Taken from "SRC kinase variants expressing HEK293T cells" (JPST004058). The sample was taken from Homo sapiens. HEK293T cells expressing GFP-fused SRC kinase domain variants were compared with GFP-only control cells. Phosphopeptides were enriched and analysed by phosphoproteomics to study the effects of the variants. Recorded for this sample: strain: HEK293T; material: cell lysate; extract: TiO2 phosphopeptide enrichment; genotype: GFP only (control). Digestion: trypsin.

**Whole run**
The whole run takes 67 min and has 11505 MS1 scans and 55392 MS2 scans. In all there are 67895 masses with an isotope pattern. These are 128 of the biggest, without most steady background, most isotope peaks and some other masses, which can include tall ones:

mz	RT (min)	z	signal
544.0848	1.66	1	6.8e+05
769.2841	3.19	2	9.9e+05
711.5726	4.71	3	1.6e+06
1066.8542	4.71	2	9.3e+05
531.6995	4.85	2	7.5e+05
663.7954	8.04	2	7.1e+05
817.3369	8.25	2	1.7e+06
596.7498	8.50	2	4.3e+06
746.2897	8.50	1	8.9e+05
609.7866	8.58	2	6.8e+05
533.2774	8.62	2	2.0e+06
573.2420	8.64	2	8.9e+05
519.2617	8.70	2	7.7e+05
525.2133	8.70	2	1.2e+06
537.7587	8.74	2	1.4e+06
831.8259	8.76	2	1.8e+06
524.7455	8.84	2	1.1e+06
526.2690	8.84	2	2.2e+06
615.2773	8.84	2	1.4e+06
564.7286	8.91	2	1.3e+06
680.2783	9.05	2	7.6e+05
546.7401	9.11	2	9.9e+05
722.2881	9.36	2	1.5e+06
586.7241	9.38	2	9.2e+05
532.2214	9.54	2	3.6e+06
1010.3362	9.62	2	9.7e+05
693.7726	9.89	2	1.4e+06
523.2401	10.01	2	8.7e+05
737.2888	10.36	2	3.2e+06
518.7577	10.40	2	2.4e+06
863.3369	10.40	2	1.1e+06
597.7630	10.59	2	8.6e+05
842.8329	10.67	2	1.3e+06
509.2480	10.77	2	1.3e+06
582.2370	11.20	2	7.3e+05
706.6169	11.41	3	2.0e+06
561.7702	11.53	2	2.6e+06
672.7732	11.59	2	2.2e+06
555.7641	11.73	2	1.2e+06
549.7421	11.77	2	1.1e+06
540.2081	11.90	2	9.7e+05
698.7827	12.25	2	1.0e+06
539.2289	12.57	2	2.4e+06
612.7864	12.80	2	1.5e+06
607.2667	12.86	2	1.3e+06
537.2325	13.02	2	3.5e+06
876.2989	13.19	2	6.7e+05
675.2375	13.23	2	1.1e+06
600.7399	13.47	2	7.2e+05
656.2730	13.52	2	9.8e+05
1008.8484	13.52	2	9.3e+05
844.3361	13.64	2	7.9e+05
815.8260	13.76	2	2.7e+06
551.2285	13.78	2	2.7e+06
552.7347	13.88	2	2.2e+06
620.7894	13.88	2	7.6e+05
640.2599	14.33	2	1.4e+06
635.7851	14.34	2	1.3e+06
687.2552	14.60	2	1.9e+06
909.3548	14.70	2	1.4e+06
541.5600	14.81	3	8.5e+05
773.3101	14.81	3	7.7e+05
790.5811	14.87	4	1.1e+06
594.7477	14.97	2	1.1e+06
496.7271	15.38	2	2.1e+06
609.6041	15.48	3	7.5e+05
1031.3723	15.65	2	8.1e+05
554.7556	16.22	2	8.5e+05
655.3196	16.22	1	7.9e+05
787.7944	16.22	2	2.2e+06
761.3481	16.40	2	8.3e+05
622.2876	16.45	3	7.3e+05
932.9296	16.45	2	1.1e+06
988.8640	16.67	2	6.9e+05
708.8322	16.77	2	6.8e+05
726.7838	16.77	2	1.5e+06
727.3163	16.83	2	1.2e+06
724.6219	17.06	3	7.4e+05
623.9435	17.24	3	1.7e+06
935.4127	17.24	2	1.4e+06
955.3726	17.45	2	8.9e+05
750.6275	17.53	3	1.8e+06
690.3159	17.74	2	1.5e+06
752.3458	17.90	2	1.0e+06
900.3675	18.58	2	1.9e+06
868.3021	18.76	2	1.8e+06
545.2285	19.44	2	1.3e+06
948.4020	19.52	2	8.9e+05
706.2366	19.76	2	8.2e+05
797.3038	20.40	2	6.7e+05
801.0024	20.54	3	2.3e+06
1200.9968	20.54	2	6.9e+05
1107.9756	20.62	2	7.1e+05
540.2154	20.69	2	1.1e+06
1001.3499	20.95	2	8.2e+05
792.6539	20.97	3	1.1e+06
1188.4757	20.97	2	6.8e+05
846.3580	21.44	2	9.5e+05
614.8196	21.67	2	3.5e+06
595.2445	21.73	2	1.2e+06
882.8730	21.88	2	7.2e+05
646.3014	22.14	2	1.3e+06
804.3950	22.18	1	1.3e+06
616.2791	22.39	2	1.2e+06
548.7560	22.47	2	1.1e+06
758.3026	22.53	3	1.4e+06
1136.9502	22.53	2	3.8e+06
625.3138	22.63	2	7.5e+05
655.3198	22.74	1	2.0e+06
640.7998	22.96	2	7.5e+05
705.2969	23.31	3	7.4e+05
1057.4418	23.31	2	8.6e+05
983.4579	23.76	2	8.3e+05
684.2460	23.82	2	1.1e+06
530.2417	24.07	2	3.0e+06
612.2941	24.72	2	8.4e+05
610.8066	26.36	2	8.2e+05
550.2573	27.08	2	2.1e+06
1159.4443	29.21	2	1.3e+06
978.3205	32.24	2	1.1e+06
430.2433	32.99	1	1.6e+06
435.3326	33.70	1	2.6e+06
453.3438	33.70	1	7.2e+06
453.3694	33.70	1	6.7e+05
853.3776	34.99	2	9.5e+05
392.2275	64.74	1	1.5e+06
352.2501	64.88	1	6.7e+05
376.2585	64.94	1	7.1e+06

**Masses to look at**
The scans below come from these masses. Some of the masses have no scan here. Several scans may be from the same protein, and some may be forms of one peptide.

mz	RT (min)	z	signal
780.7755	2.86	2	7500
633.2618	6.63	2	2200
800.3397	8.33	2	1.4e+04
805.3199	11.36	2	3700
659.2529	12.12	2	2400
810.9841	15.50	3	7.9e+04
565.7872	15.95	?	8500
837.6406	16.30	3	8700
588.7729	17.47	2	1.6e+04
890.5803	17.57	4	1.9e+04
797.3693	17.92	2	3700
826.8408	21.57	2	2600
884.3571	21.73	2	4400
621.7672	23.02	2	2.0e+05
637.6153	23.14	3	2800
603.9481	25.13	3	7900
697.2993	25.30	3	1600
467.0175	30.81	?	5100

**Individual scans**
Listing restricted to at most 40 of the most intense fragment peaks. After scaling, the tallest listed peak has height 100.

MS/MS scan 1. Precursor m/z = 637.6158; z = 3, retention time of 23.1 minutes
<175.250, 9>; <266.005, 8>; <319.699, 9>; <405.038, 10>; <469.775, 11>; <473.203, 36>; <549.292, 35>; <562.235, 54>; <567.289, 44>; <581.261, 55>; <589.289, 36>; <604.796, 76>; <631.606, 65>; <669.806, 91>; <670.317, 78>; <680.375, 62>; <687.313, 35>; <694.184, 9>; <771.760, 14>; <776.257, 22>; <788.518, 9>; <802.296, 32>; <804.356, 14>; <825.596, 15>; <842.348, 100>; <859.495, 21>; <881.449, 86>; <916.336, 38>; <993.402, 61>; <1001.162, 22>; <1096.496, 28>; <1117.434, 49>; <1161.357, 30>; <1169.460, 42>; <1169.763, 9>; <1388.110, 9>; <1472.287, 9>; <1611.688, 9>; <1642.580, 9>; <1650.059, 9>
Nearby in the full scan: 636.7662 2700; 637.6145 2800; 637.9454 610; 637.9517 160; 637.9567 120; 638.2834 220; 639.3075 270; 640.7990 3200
Peak annotations:
842.35: y14++
881.45: y8
631.61: p-H2O+++
680.38: y6
1117.43: b9
567.29: y5
473.20: int TEQN
Match: NLTEQNSY[Phospho]SNIPHEGK
Reliability: low, 55%
Also possible: NLTEQNS[Phospho]YSNIPHEGK [very low, 20%]; NLT[Phospho]EQNSYSNIPHEGK [very low, 10%]
The peaks do not settle the modification site.

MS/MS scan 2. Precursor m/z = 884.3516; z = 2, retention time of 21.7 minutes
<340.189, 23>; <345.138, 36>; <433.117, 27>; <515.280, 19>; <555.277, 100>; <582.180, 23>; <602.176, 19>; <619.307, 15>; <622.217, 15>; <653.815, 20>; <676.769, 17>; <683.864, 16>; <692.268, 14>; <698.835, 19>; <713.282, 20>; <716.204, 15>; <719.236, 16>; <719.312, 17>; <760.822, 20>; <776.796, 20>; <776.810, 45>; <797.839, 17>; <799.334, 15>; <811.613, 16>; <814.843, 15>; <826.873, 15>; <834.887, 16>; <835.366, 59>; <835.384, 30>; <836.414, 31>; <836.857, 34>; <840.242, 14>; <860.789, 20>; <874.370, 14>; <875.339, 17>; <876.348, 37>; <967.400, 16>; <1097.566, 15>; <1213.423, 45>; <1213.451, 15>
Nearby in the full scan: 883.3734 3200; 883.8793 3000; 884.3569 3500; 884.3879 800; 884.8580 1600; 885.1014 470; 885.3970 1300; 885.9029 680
Peak annotations:
555.28: b5
835.37: p-H3PO4++
776.81: y13++
1213.42: y10
345.14: b3
433.12: y4-H3PO4
340.19: int EPI
653.82: b12-H3PO4++
875.34: p-H2O++
619.31: b11++
Match: SQEPIPDDQKVS[Phospho]DDD
Reliability: low, 60%

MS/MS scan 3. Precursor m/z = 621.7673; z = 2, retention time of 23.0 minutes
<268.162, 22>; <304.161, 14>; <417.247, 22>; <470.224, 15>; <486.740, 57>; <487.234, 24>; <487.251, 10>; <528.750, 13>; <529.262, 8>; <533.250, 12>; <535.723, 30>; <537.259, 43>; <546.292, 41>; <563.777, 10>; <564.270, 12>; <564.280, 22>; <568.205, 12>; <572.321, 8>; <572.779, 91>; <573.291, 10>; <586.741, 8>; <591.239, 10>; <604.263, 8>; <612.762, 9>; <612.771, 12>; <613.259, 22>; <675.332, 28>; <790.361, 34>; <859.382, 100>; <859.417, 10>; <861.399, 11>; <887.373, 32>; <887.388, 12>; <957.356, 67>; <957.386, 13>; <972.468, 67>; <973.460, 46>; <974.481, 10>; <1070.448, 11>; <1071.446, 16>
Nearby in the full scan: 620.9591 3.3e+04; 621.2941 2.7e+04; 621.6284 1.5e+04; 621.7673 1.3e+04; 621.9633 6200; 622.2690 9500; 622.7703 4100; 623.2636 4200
Peak annotations:
859.38: y7-H3PO4
572.78: p-H3PO4++
972.47: y8-H3PO4
957.36: y7
486.74: y8-H3PO4++
537.26: y9-H3PO4++
546.29: y4
790.36: y6
535.72: y8++
675.33: y5
417.25: y3
268.16: b3-H2O
613.26: p-NH3++
470.22: b5-H3PO4
304.16: y2
568.21: b5
1070.45: y8
612.76: p-H2O++
529.26: y4-NH3
Match: ATIS[Phospho]DEEIER
Reliability: high, 99%

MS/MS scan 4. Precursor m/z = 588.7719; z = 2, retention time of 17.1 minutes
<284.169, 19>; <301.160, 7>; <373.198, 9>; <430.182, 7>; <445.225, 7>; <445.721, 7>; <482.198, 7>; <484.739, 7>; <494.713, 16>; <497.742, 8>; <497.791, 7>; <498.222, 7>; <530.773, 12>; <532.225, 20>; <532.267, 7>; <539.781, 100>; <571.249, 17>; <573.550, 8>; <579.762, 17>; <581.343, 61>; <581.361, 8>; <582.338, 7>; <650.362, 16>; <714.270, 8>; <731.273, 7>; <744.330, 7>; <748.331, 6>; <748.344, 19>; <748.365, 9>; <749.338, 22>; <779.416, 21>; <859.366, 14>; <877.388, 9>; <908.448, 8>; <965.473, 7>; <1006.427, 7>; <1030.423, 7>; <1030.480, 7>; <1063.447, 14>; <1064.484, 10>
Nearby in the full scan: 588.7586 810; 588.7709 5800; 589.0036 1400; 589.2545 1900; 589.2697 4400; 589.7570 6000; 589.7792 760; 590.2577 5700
Peak annotations:
539.78: p-H3PO4++
581.34: y5
779.42: y7-H3PO4
532.23: y9++
284.17: y2
748.34: y6
579.76: p-H2O++
650.36: y6-H3PO4
494.71: y8-H2O++
859.37: y7-H2O
1063.45: y9
877.39: y7
908.45: y8-H3PO4
965.47: y9-H3PO4
1006.43: y8
1030.42: b9
498.22: b5-H3PO4
430.18: y7-H2O++
Match: LGEES[Phospho]PSLHK
Reliability: high, 99%

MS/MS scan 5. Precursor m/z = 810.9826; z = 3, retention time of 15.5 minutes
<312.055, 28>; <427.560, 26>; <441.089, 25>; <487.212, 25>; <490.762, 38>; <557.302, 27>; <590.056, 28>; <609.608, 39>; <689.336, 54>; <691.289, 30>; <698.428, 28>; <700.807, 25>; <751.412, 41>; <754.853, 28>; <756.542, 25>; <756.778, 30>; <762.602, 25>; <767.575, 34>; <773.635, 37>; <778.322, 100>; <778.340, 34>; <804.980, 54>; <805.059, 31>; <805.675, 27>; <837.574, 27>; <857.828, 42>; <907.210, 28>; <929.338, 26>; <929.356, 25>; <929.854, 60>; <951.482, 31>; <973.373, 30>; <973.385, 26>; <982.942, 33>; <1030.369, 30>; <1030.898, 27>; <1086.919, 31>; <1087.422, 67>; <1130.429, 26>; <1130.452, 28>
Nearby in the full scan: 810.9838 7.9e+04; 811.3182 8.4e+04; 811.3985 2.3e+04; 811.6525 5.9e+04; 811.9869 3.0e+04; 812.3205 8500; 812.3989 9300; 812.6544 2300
Peak annotations:
778.32: y6
1087.42: y18++ M+1
804.98: p-H2O+++
1086.92: y18++
1030.37: y17++
1130.43: y19++
929.36: y15++
487.21: b5
Match: NGSLDSPGKQDT[Phospho]EEDEEEDEK
Reliability: medium, 75%
Also possible: NGSLDS[Phospho]PGKQDTEEDEEEDEK [very low, 15%]
The peaks do not settle the modification site.

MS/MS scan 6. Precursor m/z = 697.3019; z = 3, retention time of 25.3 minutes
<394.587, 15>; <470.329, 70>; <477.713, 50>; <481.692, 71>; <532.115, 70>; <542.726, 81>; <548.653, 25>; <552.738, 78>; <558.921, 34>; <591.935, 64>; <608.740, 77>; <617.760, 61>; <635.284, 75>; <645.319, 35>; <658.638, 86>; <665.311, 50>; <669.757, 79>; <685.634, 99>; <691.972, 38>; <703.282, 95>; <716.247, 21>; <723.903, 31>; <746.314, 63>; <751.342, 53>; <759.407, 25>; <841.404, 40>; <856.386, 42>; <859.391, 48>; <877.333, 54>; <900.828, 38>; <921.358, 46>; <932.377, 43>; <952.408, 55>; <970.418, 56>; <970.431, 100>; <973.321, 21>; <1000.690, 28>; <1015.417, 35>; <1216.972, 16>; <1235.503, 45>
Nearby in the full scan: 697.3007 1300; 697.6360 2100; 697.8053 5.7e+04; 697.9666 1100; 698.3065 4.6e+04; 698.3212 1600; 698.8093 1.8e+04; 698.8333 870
Peak annotations:
703.28: b14-NH3++
617.76: b12++
970.42: y9
952.41: y9-H2O
751.34: y7-H2O
856.39: y8
716.25: b7-H2O
Match: STPSHGS[Phospho]VSSLNSTGSLS[Phospho]PK
Reliability: very low, 10%
Also possible: S[Phospho]TPSHGSVSSLNSTGSLS[Phospho]PK [very low, 10%]; ST[Phospho]PSHGSVSSLNSTGSLS[Phospho]PK [very low, 10%]; STPS[Phospho]HGSVSSLNSTGSLS[Phospho]PK [very low, 5%]
The peaks do not settle the modification site.

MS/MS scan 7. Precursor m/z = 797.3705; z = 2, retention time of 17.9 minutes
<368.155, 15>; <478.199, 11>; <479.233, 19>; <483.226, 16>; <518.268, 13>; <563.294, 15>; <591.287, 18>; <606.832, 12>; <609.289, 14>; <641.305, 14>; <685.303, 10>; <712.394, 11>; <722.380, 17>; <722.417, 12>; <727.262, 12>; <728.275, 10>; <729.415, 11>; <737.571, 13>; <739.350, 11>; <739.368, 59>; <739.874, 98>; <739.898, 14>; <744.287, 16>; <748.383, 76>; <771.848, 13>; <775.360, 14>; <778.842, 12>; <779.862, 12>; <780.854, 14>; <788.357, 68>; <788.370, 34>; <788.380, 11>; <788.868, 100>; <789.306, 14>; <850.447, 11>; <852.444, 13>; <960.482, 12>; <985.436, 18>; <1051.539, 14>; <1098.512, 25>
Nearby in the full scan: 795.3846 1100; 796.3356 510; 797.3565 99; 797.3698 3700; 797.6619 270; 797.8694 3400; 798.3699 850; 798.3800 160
Peak annotations:
748.38: p-H3PO4++
788.36: p-H2O++
1098.51: y9
985.44: y8
591.29: b5-H2O
722.38: b6
744.29: y6
368.16: b3
609.29: b5
727.26: y6-NH3
960.48: b8-H2O
478.20: b4-H2O
850.45: b7
Match: EHTQLLQQSS[Phospho]SQK
Reliability: low, 50%
Also possible: EHTQLLQQSSS[Phospho]QK [very low, 30%]; EHTQLLQQS[Phospho]SSQK [very low, 10%]
The peaks do not settle the modification site.

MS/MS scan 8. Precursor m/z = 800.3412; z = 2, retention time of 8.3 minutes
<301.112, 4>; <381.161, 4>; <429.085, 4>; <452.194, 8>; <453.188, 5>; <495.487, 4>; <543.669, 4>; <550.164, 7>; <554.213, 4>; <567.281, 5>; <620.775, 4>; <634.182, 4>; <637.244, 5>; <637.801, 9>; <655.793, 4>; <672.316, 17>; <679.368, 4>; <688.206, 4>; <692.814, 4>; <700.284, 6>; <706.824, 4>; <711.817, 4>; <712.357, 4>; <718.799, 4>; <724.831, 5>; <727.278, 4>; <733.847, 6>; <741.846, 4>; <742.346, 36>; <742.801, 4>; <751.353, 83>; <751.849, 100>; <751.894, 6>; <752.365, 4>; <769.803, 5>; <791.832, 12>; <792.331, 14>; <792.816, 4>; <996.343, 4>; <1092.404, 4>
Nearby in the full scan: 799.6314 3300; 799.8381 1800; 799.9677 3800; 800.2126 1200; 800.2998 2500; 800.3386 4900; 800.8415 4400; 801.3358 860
Peak annotations: nothing assigned
Match: not identified

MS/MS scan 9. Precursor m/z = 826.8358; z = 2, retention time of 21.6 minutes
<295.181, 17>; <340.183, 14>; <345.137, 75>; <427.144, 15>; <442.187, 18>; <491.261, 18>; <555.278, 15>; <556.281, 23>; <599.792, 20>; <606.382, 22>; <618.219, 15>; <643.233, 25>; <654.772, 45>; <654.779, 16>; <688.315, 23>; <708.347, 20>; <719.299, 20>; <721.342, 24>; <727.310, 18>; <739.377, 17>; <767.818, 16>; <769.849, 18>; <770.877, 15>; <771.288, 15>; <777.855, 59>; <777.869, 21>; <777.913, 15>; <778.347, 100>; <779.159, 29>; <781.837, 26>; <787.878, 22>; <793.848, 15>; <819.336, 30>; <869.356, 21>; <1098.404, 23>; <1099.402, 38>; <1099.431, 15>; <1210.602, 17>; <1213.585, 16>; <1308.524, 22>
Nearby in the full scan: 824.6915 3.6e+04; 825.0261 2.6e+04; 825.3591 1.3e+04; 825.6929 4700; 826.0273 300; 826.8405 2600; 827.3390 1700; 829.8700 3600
Peak annotations:
345.14: b3
777.86: p-H3PO4++
654.77: y11++
643.23: y5
1098.40: y9
1308.52: y11
719.30: y12++
442.19: b4
555.28: b5
771.29: y6
Match: SQEPIPDDQKVS[Phospho]DD
Reliability: low, 55%

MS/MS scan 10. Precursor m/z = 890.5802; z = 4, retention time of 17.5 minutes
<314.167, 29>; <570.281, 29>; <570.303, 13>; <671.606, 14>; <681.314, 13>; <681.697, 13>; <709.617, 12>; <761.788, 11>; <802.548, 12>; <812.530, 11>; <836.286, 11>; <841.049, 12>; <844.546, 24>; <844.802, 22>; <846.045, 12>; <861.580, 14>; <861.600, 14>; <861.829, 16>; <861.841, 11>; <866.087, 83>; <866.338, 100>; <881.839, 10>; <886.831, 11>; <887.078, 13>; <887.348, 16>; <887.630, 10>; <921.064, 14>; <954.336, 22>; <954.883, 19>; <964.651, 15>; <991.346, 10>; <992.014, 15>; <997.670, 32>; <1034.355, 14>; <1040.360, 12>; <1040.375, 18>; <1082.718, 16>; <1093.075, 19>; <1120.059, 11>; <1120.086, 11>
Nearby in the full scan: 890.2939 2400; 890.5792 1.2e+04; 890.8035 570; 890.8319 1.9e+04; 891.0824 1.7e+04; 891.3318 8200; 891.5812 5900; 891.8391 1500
Peak annotations:
866.34: p-H3PO4++++ M+1
866.09: p-H3PO4++++
570.28: b5
314.17: b3
844.55: y28++++
844.80: y28++++ M+1
954.34: y24+++
954.88: y16++
1082.72: y27+++
681.31: b6-H2O
761.79: y13++
887.63: y22+++
881.84: y15-NH3++
Match: ALEQQEAES[Phospho]DSS[Phospho]DTEEKDDDDDDEEDVGKR
Reliability: very low, 15%
Also possible: ALEQQEAESDS[Phospho]S[Phospho]DTEEKDDDDDDEEDVGKR [very low, 15%]; ALEQQEAES[Phospho]DS[Phospho]SDTEEKDDDDDDEEDVGKR [very low, 15%]; ALEQQEAES[Phospho]DSSDT[Phospho]EEKDDDDDDEEDVGKR [very low, 5%]
The peaks do not settle the modification site.

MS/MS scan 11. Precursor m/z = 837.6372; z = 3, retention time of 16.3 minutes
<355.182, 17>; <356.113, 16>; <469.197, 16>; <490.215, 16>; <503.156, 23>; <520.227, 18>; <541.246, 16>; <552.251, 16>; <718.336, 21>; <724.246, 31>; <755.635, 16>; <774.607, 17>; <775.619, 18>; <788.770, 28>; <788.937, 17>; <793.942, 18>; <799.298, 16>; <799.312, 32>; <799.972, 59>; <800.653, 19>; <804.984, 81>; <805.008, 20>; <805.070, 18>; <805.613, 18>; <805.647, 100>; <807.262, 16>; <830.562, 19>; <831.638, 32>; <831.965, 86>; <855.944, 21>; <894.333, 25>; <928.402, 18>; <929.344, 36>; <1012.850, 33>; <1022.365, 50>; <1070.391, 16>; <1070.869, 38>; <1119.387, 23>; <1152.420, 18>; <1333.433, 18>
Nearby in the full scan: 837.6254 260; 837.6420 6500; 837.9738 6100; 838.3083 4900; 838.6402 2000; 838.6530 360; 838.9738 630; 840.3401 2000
Peak annotations:
831.97: p-NH3+++
804.98: p-H3PO4+++
1022.37: y8
929.34: y15++
1012.85: y16++
831.64: p-H2O+++
724.25: y11++
520.23: y4
469.20: b5-H2O
541.25: b11-H3PO4++
Match: NGSLDS[Phospho]PGKQDT[Phospho]EEDEEEDEK
Reliability: medium, 80%
Also possible: NGS[Phospho]LDSPGKQDT[Phospho]EEDEEEDEK [very low, 10%]
The peaks do not settle the modification site.

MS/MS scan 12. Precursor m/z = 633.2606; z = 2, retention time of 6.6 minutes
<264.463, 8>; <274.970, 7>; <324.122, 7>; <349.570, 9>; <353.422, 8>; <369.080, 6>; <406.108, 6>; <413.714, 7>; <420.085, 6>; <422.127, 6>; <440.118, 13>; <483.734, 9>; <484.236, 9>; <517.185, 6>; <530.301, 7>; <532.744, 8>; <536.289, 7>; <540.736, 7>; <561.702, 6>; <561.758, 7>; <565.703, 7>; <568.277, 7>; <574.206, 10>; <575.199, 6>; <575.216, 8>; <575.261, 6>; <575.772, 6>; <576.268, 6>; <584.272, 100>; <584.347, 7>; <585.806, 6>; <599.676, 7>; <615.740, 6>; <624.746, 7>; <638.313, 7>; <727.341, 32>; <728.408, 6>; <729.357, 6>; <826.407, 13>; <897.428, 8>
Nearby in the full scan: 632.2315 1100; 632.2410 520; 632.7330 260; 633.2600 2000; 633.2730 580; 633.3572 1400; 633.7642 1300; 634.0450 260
Peak annotations:
584.27: p-H3PO4++
727.34: y6
826.41: y7
440.12: b4
484.24: y9-H3PO4++ M+1
483.73: y9-H3PO4++
897.43: y8
413.71: y7++
624.75: p-NH3++
369.08: b3
Match: NSS[Phospho]AVEQDHAK
Reliability: low, 60%
Also possible: NS[Phospho]SAVEQDHAK [very low, 30%]
The peaks do not settle the modification site.

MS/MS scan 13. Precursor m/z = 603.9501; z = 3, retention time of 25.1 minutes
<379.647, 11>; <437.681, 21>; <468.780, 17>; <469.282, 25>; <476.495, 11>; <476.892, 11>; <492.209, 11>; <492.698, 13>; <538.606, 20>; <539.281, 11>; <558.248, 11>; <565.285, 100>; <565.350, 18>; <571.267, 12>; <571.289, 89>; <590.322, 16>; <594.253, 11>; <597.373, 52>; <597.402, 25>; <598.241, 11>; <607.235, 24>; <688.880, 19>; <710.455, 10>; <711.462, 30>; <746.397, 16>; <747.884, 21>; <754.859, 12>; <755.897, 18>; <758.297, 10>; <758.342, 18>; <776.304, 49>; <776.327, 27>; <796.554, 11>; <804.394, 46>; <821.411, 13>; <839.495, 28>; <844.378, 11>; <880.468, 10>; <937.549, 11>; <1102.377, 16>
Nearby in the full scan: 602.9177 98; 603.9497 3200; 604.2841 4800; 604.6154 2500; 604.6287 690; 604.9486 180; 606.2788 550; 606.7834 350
Peak annotations:
571.29: p-H3PO4+++
597.37: y5
776.30: b8-H3PO4
804.39: y14++
839.50: y7
607.24: b11++
468.78: y8++
590.32: y11-H3PO4++
558.25: b11-H3PO4++
710.46: y6
Match: SDDSKSSS[Phospho]PELVTHLK
Reliability: low, 40%
Also possible: SDDSKSS[Phospho]SPELVTHLK [very low, 30%]; SDDSKS[Phospho]SSPELVTHLK [very low, 15%]
The peaks do not settle the modification site.

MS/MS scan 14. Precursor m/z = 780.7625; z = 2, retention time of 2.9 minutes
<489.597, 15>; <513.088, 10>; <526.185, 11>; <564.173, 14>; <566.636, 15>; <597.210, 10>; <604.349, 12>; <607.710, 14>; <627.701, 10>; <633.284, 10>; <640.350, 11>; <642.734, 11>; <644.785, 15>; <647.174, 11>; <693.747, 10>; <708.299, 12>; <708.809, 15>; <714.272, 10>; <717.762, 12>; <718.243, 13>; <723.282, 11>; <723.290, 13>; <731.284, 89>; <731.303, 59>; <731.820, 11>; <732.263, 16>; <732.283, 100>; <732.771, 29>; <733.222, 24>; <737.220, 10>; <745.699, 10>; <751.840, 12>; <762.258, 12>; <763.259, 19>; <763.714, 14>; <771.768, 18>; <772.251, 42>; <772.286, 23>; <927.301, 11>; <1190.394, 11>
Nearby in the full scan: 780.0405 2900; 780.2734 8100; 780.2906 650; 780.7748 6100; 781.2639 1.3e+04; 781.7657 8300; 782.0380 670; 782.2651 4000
Peak annotations:
772.25: p-NH3++
733.22: b5
771.77: p-H2O++
927.30: b7
Match: Y[Phospho]M[Oxidation]VENHGEDY[Phospho]K
Reliability: low, 60%

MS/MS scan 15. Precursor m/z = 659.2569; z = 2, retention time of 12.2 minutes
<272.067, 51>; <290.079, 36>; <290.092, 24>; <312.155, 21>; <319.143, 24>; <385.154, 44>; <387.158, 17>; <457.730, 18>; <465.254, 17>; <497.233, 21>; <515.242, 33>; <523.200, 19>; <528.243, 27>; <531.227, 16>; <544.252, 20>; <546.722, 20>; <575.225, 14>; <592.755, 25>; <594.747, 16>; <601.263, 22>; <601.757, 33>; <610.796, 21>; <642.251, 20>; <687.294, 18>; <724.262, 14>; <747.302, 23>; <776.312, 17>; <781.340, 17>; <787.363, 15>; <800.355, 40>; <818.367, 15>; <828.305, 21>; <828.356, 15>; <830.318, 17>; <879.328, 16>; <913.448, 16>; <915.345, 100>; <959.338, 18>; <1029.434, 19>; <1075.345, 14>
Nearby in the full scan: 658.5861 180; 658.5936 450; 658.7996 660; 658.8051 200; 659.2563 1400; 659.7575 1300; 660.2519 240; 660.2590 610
Peak annotations:
915.35: y8
272.07: b2-H2O
385.15: b3-H2O
290.08: b2
515.24: y5-H3PO4
828.31: y7
724.26: y6-NH3
Match: EC[Carbamidomethyl]ISSQSS[Phospho]DPK
Reliability: low, 55%
Also possible: EC[Carbamidomethyl]ISSQS[Phospho]SDPK [very low, 30%]
The peaks do not settle the modification site.

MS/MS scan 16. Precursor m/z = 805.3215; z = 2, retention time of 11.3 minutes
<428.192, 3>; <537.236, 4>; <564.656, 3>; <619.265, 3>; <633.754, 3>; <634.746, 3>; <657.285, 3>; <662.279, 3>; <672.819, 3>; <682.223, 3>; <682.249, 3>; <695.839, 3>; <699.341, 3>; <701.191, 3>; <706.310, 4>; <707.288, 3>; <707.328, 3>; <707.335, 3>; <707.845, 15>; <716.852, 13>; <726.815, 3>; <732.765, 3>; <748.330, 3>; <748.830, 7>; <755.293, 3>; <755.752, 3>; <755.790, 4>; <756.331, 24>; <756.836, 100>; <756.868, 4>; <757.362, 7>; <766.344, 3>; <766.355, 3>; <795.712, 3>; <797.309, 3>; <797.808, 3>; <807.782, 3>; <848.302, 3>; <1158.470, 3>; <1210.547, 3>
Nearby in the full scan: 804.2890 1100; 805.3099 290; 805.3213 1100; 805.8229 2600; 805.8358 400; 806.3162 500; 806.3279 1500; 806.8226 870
Peak annotations:
756.33: p-H3PO4++
1158.47: y12
848.30: y8
Match: GRAS[Phospho]PGGVSTSSS[Phospho]DGK
Reliability: very low, 25%
Also possible: GRAS[Phospho]PGGVS[Phospho]TSSSDGK [very low, 10%]; GRAS[Phospho]PGGVSTSS[Phospho]SDGK [very low, 10%]; GRAS[Phospho]PGGVSTS[Phospho]SSDGK [very low, 10%]
The peaks do not settle the modification site.

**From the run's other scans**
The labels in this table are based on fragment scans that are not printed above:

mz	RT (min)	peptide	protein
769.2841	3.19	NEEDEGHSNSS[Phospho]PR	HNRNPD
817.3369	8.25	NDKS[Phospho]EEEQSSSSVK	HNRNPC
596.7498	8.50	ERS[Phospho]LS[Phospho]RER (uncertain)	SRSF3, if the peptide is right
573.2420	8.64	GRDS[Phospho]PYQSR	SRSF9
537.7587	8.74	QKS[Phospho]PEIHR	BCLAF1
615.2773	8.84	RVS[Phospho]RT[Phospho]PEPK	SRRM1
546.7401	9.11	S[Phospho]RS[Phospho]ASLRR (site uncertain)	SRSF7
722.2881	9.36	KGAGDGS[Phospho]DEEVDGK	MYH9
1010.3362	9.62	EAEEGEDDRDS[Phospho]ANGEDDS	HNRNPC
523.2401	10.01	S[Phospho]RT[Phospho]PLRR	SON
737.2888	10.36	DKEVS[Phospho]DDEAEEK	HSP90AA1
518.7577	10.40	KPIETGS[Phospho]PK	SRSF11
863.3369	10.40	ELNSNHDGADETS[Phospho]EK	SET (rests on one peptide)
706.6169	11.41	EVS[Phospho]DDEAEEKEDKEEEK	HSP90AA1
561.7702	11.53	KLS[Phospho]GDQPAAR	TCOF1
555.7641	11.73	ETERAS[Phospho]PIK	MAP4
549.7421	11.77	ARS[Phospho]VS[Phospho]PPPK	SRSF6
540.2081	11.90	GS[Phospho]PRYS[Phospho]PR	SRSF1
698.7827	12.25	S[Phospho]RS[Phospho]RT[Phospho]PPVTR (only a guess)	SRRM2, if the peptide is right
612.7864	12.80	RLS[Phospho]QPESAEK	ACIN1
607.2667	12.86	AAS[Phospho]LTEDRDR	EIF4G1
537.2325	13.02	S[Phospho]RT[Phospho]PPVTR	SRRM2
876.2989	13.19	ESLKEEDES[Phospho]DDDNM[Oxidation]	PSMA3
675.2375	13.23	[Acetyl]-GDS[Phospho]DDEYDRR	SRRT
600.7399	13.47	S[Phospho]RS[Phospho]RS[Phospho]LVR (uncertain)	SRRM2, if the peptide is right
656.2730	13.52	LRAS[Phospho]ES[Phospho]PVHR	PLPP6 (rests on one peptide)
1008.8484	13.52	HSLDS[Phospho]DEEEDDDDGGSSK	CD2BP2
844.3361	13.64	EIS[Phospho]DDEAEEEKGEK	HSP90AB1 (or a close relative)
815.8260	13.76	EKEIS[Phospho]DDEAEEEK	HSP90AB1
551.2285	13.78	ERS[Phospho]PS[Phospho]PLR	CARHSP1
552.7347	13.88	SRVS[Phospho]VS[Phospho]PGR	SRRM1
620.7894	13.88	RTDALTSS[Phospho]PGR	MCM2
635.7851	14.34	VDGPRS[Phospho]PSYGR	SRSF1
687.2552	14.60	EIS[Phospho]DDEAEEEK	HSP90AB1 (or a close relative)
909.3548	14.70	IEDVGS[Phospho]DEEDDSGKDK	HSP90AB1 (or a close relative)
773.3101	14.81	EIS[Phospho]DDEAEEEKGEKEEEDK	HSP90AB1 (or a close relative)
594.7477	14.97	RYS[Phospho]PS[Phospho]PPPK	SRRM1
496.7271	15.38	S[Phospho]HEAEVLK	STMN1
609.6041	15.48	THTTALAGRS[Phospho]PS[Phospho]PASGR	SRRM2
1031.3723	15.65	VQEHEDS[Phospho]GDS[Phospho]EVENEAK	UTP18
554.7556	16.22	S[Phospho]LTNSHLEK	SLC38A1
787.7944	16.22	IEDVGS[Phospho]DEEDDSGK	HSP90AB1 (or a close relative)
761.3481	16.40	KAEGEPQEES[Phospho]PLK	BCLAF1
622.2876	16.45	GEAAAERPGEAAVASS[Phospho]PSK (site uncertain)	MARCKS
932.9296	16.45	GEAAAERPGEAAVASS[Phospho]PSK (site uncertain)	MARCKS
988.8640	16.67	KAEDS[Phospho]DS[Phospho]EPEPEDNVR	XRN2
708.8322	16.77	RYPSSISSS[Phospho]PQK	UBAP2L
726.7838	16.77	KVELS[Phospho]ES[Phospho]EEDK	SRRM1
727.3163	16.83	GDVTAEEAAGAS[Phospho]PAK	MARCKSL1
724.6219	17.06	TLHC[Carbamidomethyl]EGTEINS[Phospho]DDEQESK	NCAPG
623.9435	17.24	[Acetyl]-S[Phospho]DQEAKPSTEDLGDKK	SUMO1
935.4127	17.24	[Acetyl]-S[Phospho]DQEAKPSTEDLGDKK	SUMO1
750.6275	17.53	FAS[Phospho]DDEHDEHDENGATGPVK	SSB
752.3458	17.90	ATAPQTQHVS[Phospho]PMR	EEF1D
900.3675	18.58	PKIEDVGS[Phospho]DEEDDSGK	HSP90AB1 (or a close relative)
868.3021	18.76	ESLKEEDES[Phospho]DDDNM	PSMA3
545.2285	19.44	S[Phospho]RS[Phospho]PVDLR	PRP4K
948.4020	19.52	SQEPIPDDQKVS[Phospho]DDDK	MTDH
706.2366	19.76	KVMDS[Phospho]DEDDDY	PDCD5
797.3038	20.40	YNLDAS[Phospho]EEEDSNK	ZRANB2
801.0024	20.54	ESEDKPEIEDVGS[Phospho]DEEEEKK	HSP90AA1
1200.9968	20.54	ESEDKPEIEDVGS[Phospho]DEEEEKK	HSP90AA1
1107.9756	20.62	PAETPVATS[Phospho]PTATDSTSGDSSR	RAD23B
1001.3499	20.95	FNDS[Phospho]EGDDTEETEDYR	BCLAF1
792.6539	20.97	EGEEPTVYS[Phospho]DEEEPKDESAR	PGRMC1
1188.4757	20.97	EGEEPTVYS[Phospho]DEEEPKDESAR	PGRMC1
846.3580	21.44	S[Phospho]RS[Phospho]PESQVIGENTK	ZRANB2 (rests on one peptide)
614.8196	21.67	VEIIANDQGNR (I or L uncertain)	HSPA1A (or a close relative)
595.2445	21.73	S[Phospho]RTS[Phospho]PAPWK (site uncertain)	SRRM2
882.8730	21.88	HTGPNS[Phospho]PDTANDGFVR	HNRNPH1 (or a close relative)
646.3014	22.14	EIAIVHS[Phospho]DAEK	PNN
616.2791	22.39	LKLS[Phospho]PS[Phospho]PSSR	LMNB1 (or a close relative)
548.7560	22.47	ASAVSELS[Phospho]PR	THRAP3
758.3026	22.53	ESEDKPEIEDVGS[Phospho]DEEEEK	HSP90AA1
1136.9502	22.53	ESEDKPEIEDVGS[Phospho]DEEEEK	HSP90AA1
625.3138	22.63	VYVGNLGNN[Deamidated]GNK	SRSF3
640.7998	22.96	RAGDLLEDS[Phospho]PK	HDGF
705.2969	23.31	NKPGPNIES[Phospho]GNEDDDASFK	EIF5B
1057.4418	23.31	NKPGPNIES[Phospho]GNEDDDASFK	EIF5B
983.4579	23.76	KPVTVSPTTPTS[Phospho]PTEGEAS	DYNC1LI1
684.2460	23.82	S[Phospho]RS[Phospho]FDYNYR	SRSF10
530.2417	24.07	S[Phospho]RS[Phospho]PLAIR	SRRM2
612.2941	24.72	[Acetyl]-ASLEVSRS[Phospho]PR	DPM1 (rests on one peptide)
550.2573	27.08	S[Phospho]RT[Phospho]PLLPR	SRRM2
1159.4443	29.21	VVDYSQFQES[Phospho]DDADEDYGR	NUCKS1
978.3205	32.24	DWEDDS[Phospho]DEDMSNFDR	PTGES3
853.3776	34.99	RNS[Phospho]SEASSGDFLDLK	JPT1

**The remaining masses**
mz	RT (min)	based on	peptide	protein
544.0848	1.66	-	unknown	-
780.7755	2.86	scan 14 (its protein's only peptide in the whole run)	Y[Phospho]M[Oxidation]VENHGEDY[Phospho]K (uncertain)	NOP16, if the peptide is right (rests on one peptide)
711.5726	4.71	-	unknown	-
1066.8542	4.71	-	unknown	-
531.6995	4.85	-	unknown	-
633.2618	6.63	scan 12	NSS[Phospho]AVEQDHAK (site uncertain)	CDKN2AIP
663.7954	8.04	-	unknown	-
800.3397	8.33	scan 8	unknown	-
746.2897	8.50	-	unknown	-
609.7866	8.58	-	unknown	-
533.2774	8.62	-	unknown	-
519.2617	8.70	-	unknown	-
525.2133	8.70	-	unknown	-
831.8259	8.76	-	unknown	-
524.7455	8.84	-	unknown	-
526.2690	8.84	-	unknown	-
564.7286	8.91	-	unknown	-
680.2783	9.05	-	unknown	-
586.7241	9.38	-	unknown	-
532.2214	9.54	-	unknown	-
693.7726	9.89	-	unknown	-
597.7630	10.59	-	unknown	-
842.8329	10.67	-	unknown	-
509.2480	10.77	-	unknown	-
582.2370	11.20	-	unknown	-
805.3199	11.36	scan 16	GRAS[Phospho]PGGVSTSSS[Phospho]DGK (only a guess)	ATN1, if the peptide is right
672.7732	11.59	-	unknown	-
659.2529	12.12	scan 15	EC[Carbamidomethyl]ISSQSS[Phospho]DPK (site uncertain)	BRF1
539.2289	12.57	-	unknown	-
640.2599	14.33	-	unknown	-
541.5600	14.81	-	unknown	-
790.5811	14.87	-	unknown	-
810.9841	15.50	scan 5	NGSLDSPGKQDT[Phospho]EEDEEEDEK (site uncertain)	NUDC
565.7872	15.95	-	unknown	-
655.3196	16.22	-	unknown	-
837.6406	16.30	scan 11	NGSLDS[Phospho]PGKQDT[Phospho]EEDEEEDEK (site uncertain)	NUDC
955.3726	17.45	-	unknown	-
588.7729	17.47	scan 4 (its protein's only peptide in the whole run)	LGEES[Phospho]PSLHK	DUS2 (rests on one peptide)
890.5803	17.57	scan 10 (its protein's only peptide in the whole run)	ALEQQEAES[Phospho]DSS[Phospho]DTEEKDDDDDDEEDVGKR (only a guess)	MAK16, if the peptide is right (rests on one peptide)
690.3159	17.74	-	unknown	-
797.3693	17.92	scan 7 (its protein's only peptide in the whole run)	EHTQLLQQSS[Phospho]SQK (site uncertain)	LRSAM1 (rests on one peptide)
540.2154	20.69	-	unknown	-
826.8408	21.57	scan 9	SQEPIPDDQKVS[Phospho]DD (uncertain)	MTDH, if the peptide is right
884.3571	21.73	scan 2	SQEPIPDDQKVS[Phospho]DDD (uncertain)	MTDH, if the peptide is right
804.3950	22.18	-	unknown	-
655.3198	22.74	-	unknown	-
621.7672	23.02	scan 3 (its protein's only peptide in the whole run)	ATIS[Phospho]DEEIER	CHMP2B (rests on one peptide)
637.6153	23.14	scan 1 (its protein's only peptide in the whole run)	NLTEQNSY[Phospho]SNIPHEGK (site uncertain)	FAM120A (or a close relative) (rests on one peptide)
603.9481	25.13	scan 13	SDDSKSSS[Phospho]PELVTHLK (site uncertain)	ARHGAP1
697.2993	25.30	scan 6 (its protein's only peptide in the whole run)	STPSHGS[Phospho]VSSLNSTGSLS[Phospho]PK (only a guess)	EPS15L1, if the peptide is right (rests on one peptide)
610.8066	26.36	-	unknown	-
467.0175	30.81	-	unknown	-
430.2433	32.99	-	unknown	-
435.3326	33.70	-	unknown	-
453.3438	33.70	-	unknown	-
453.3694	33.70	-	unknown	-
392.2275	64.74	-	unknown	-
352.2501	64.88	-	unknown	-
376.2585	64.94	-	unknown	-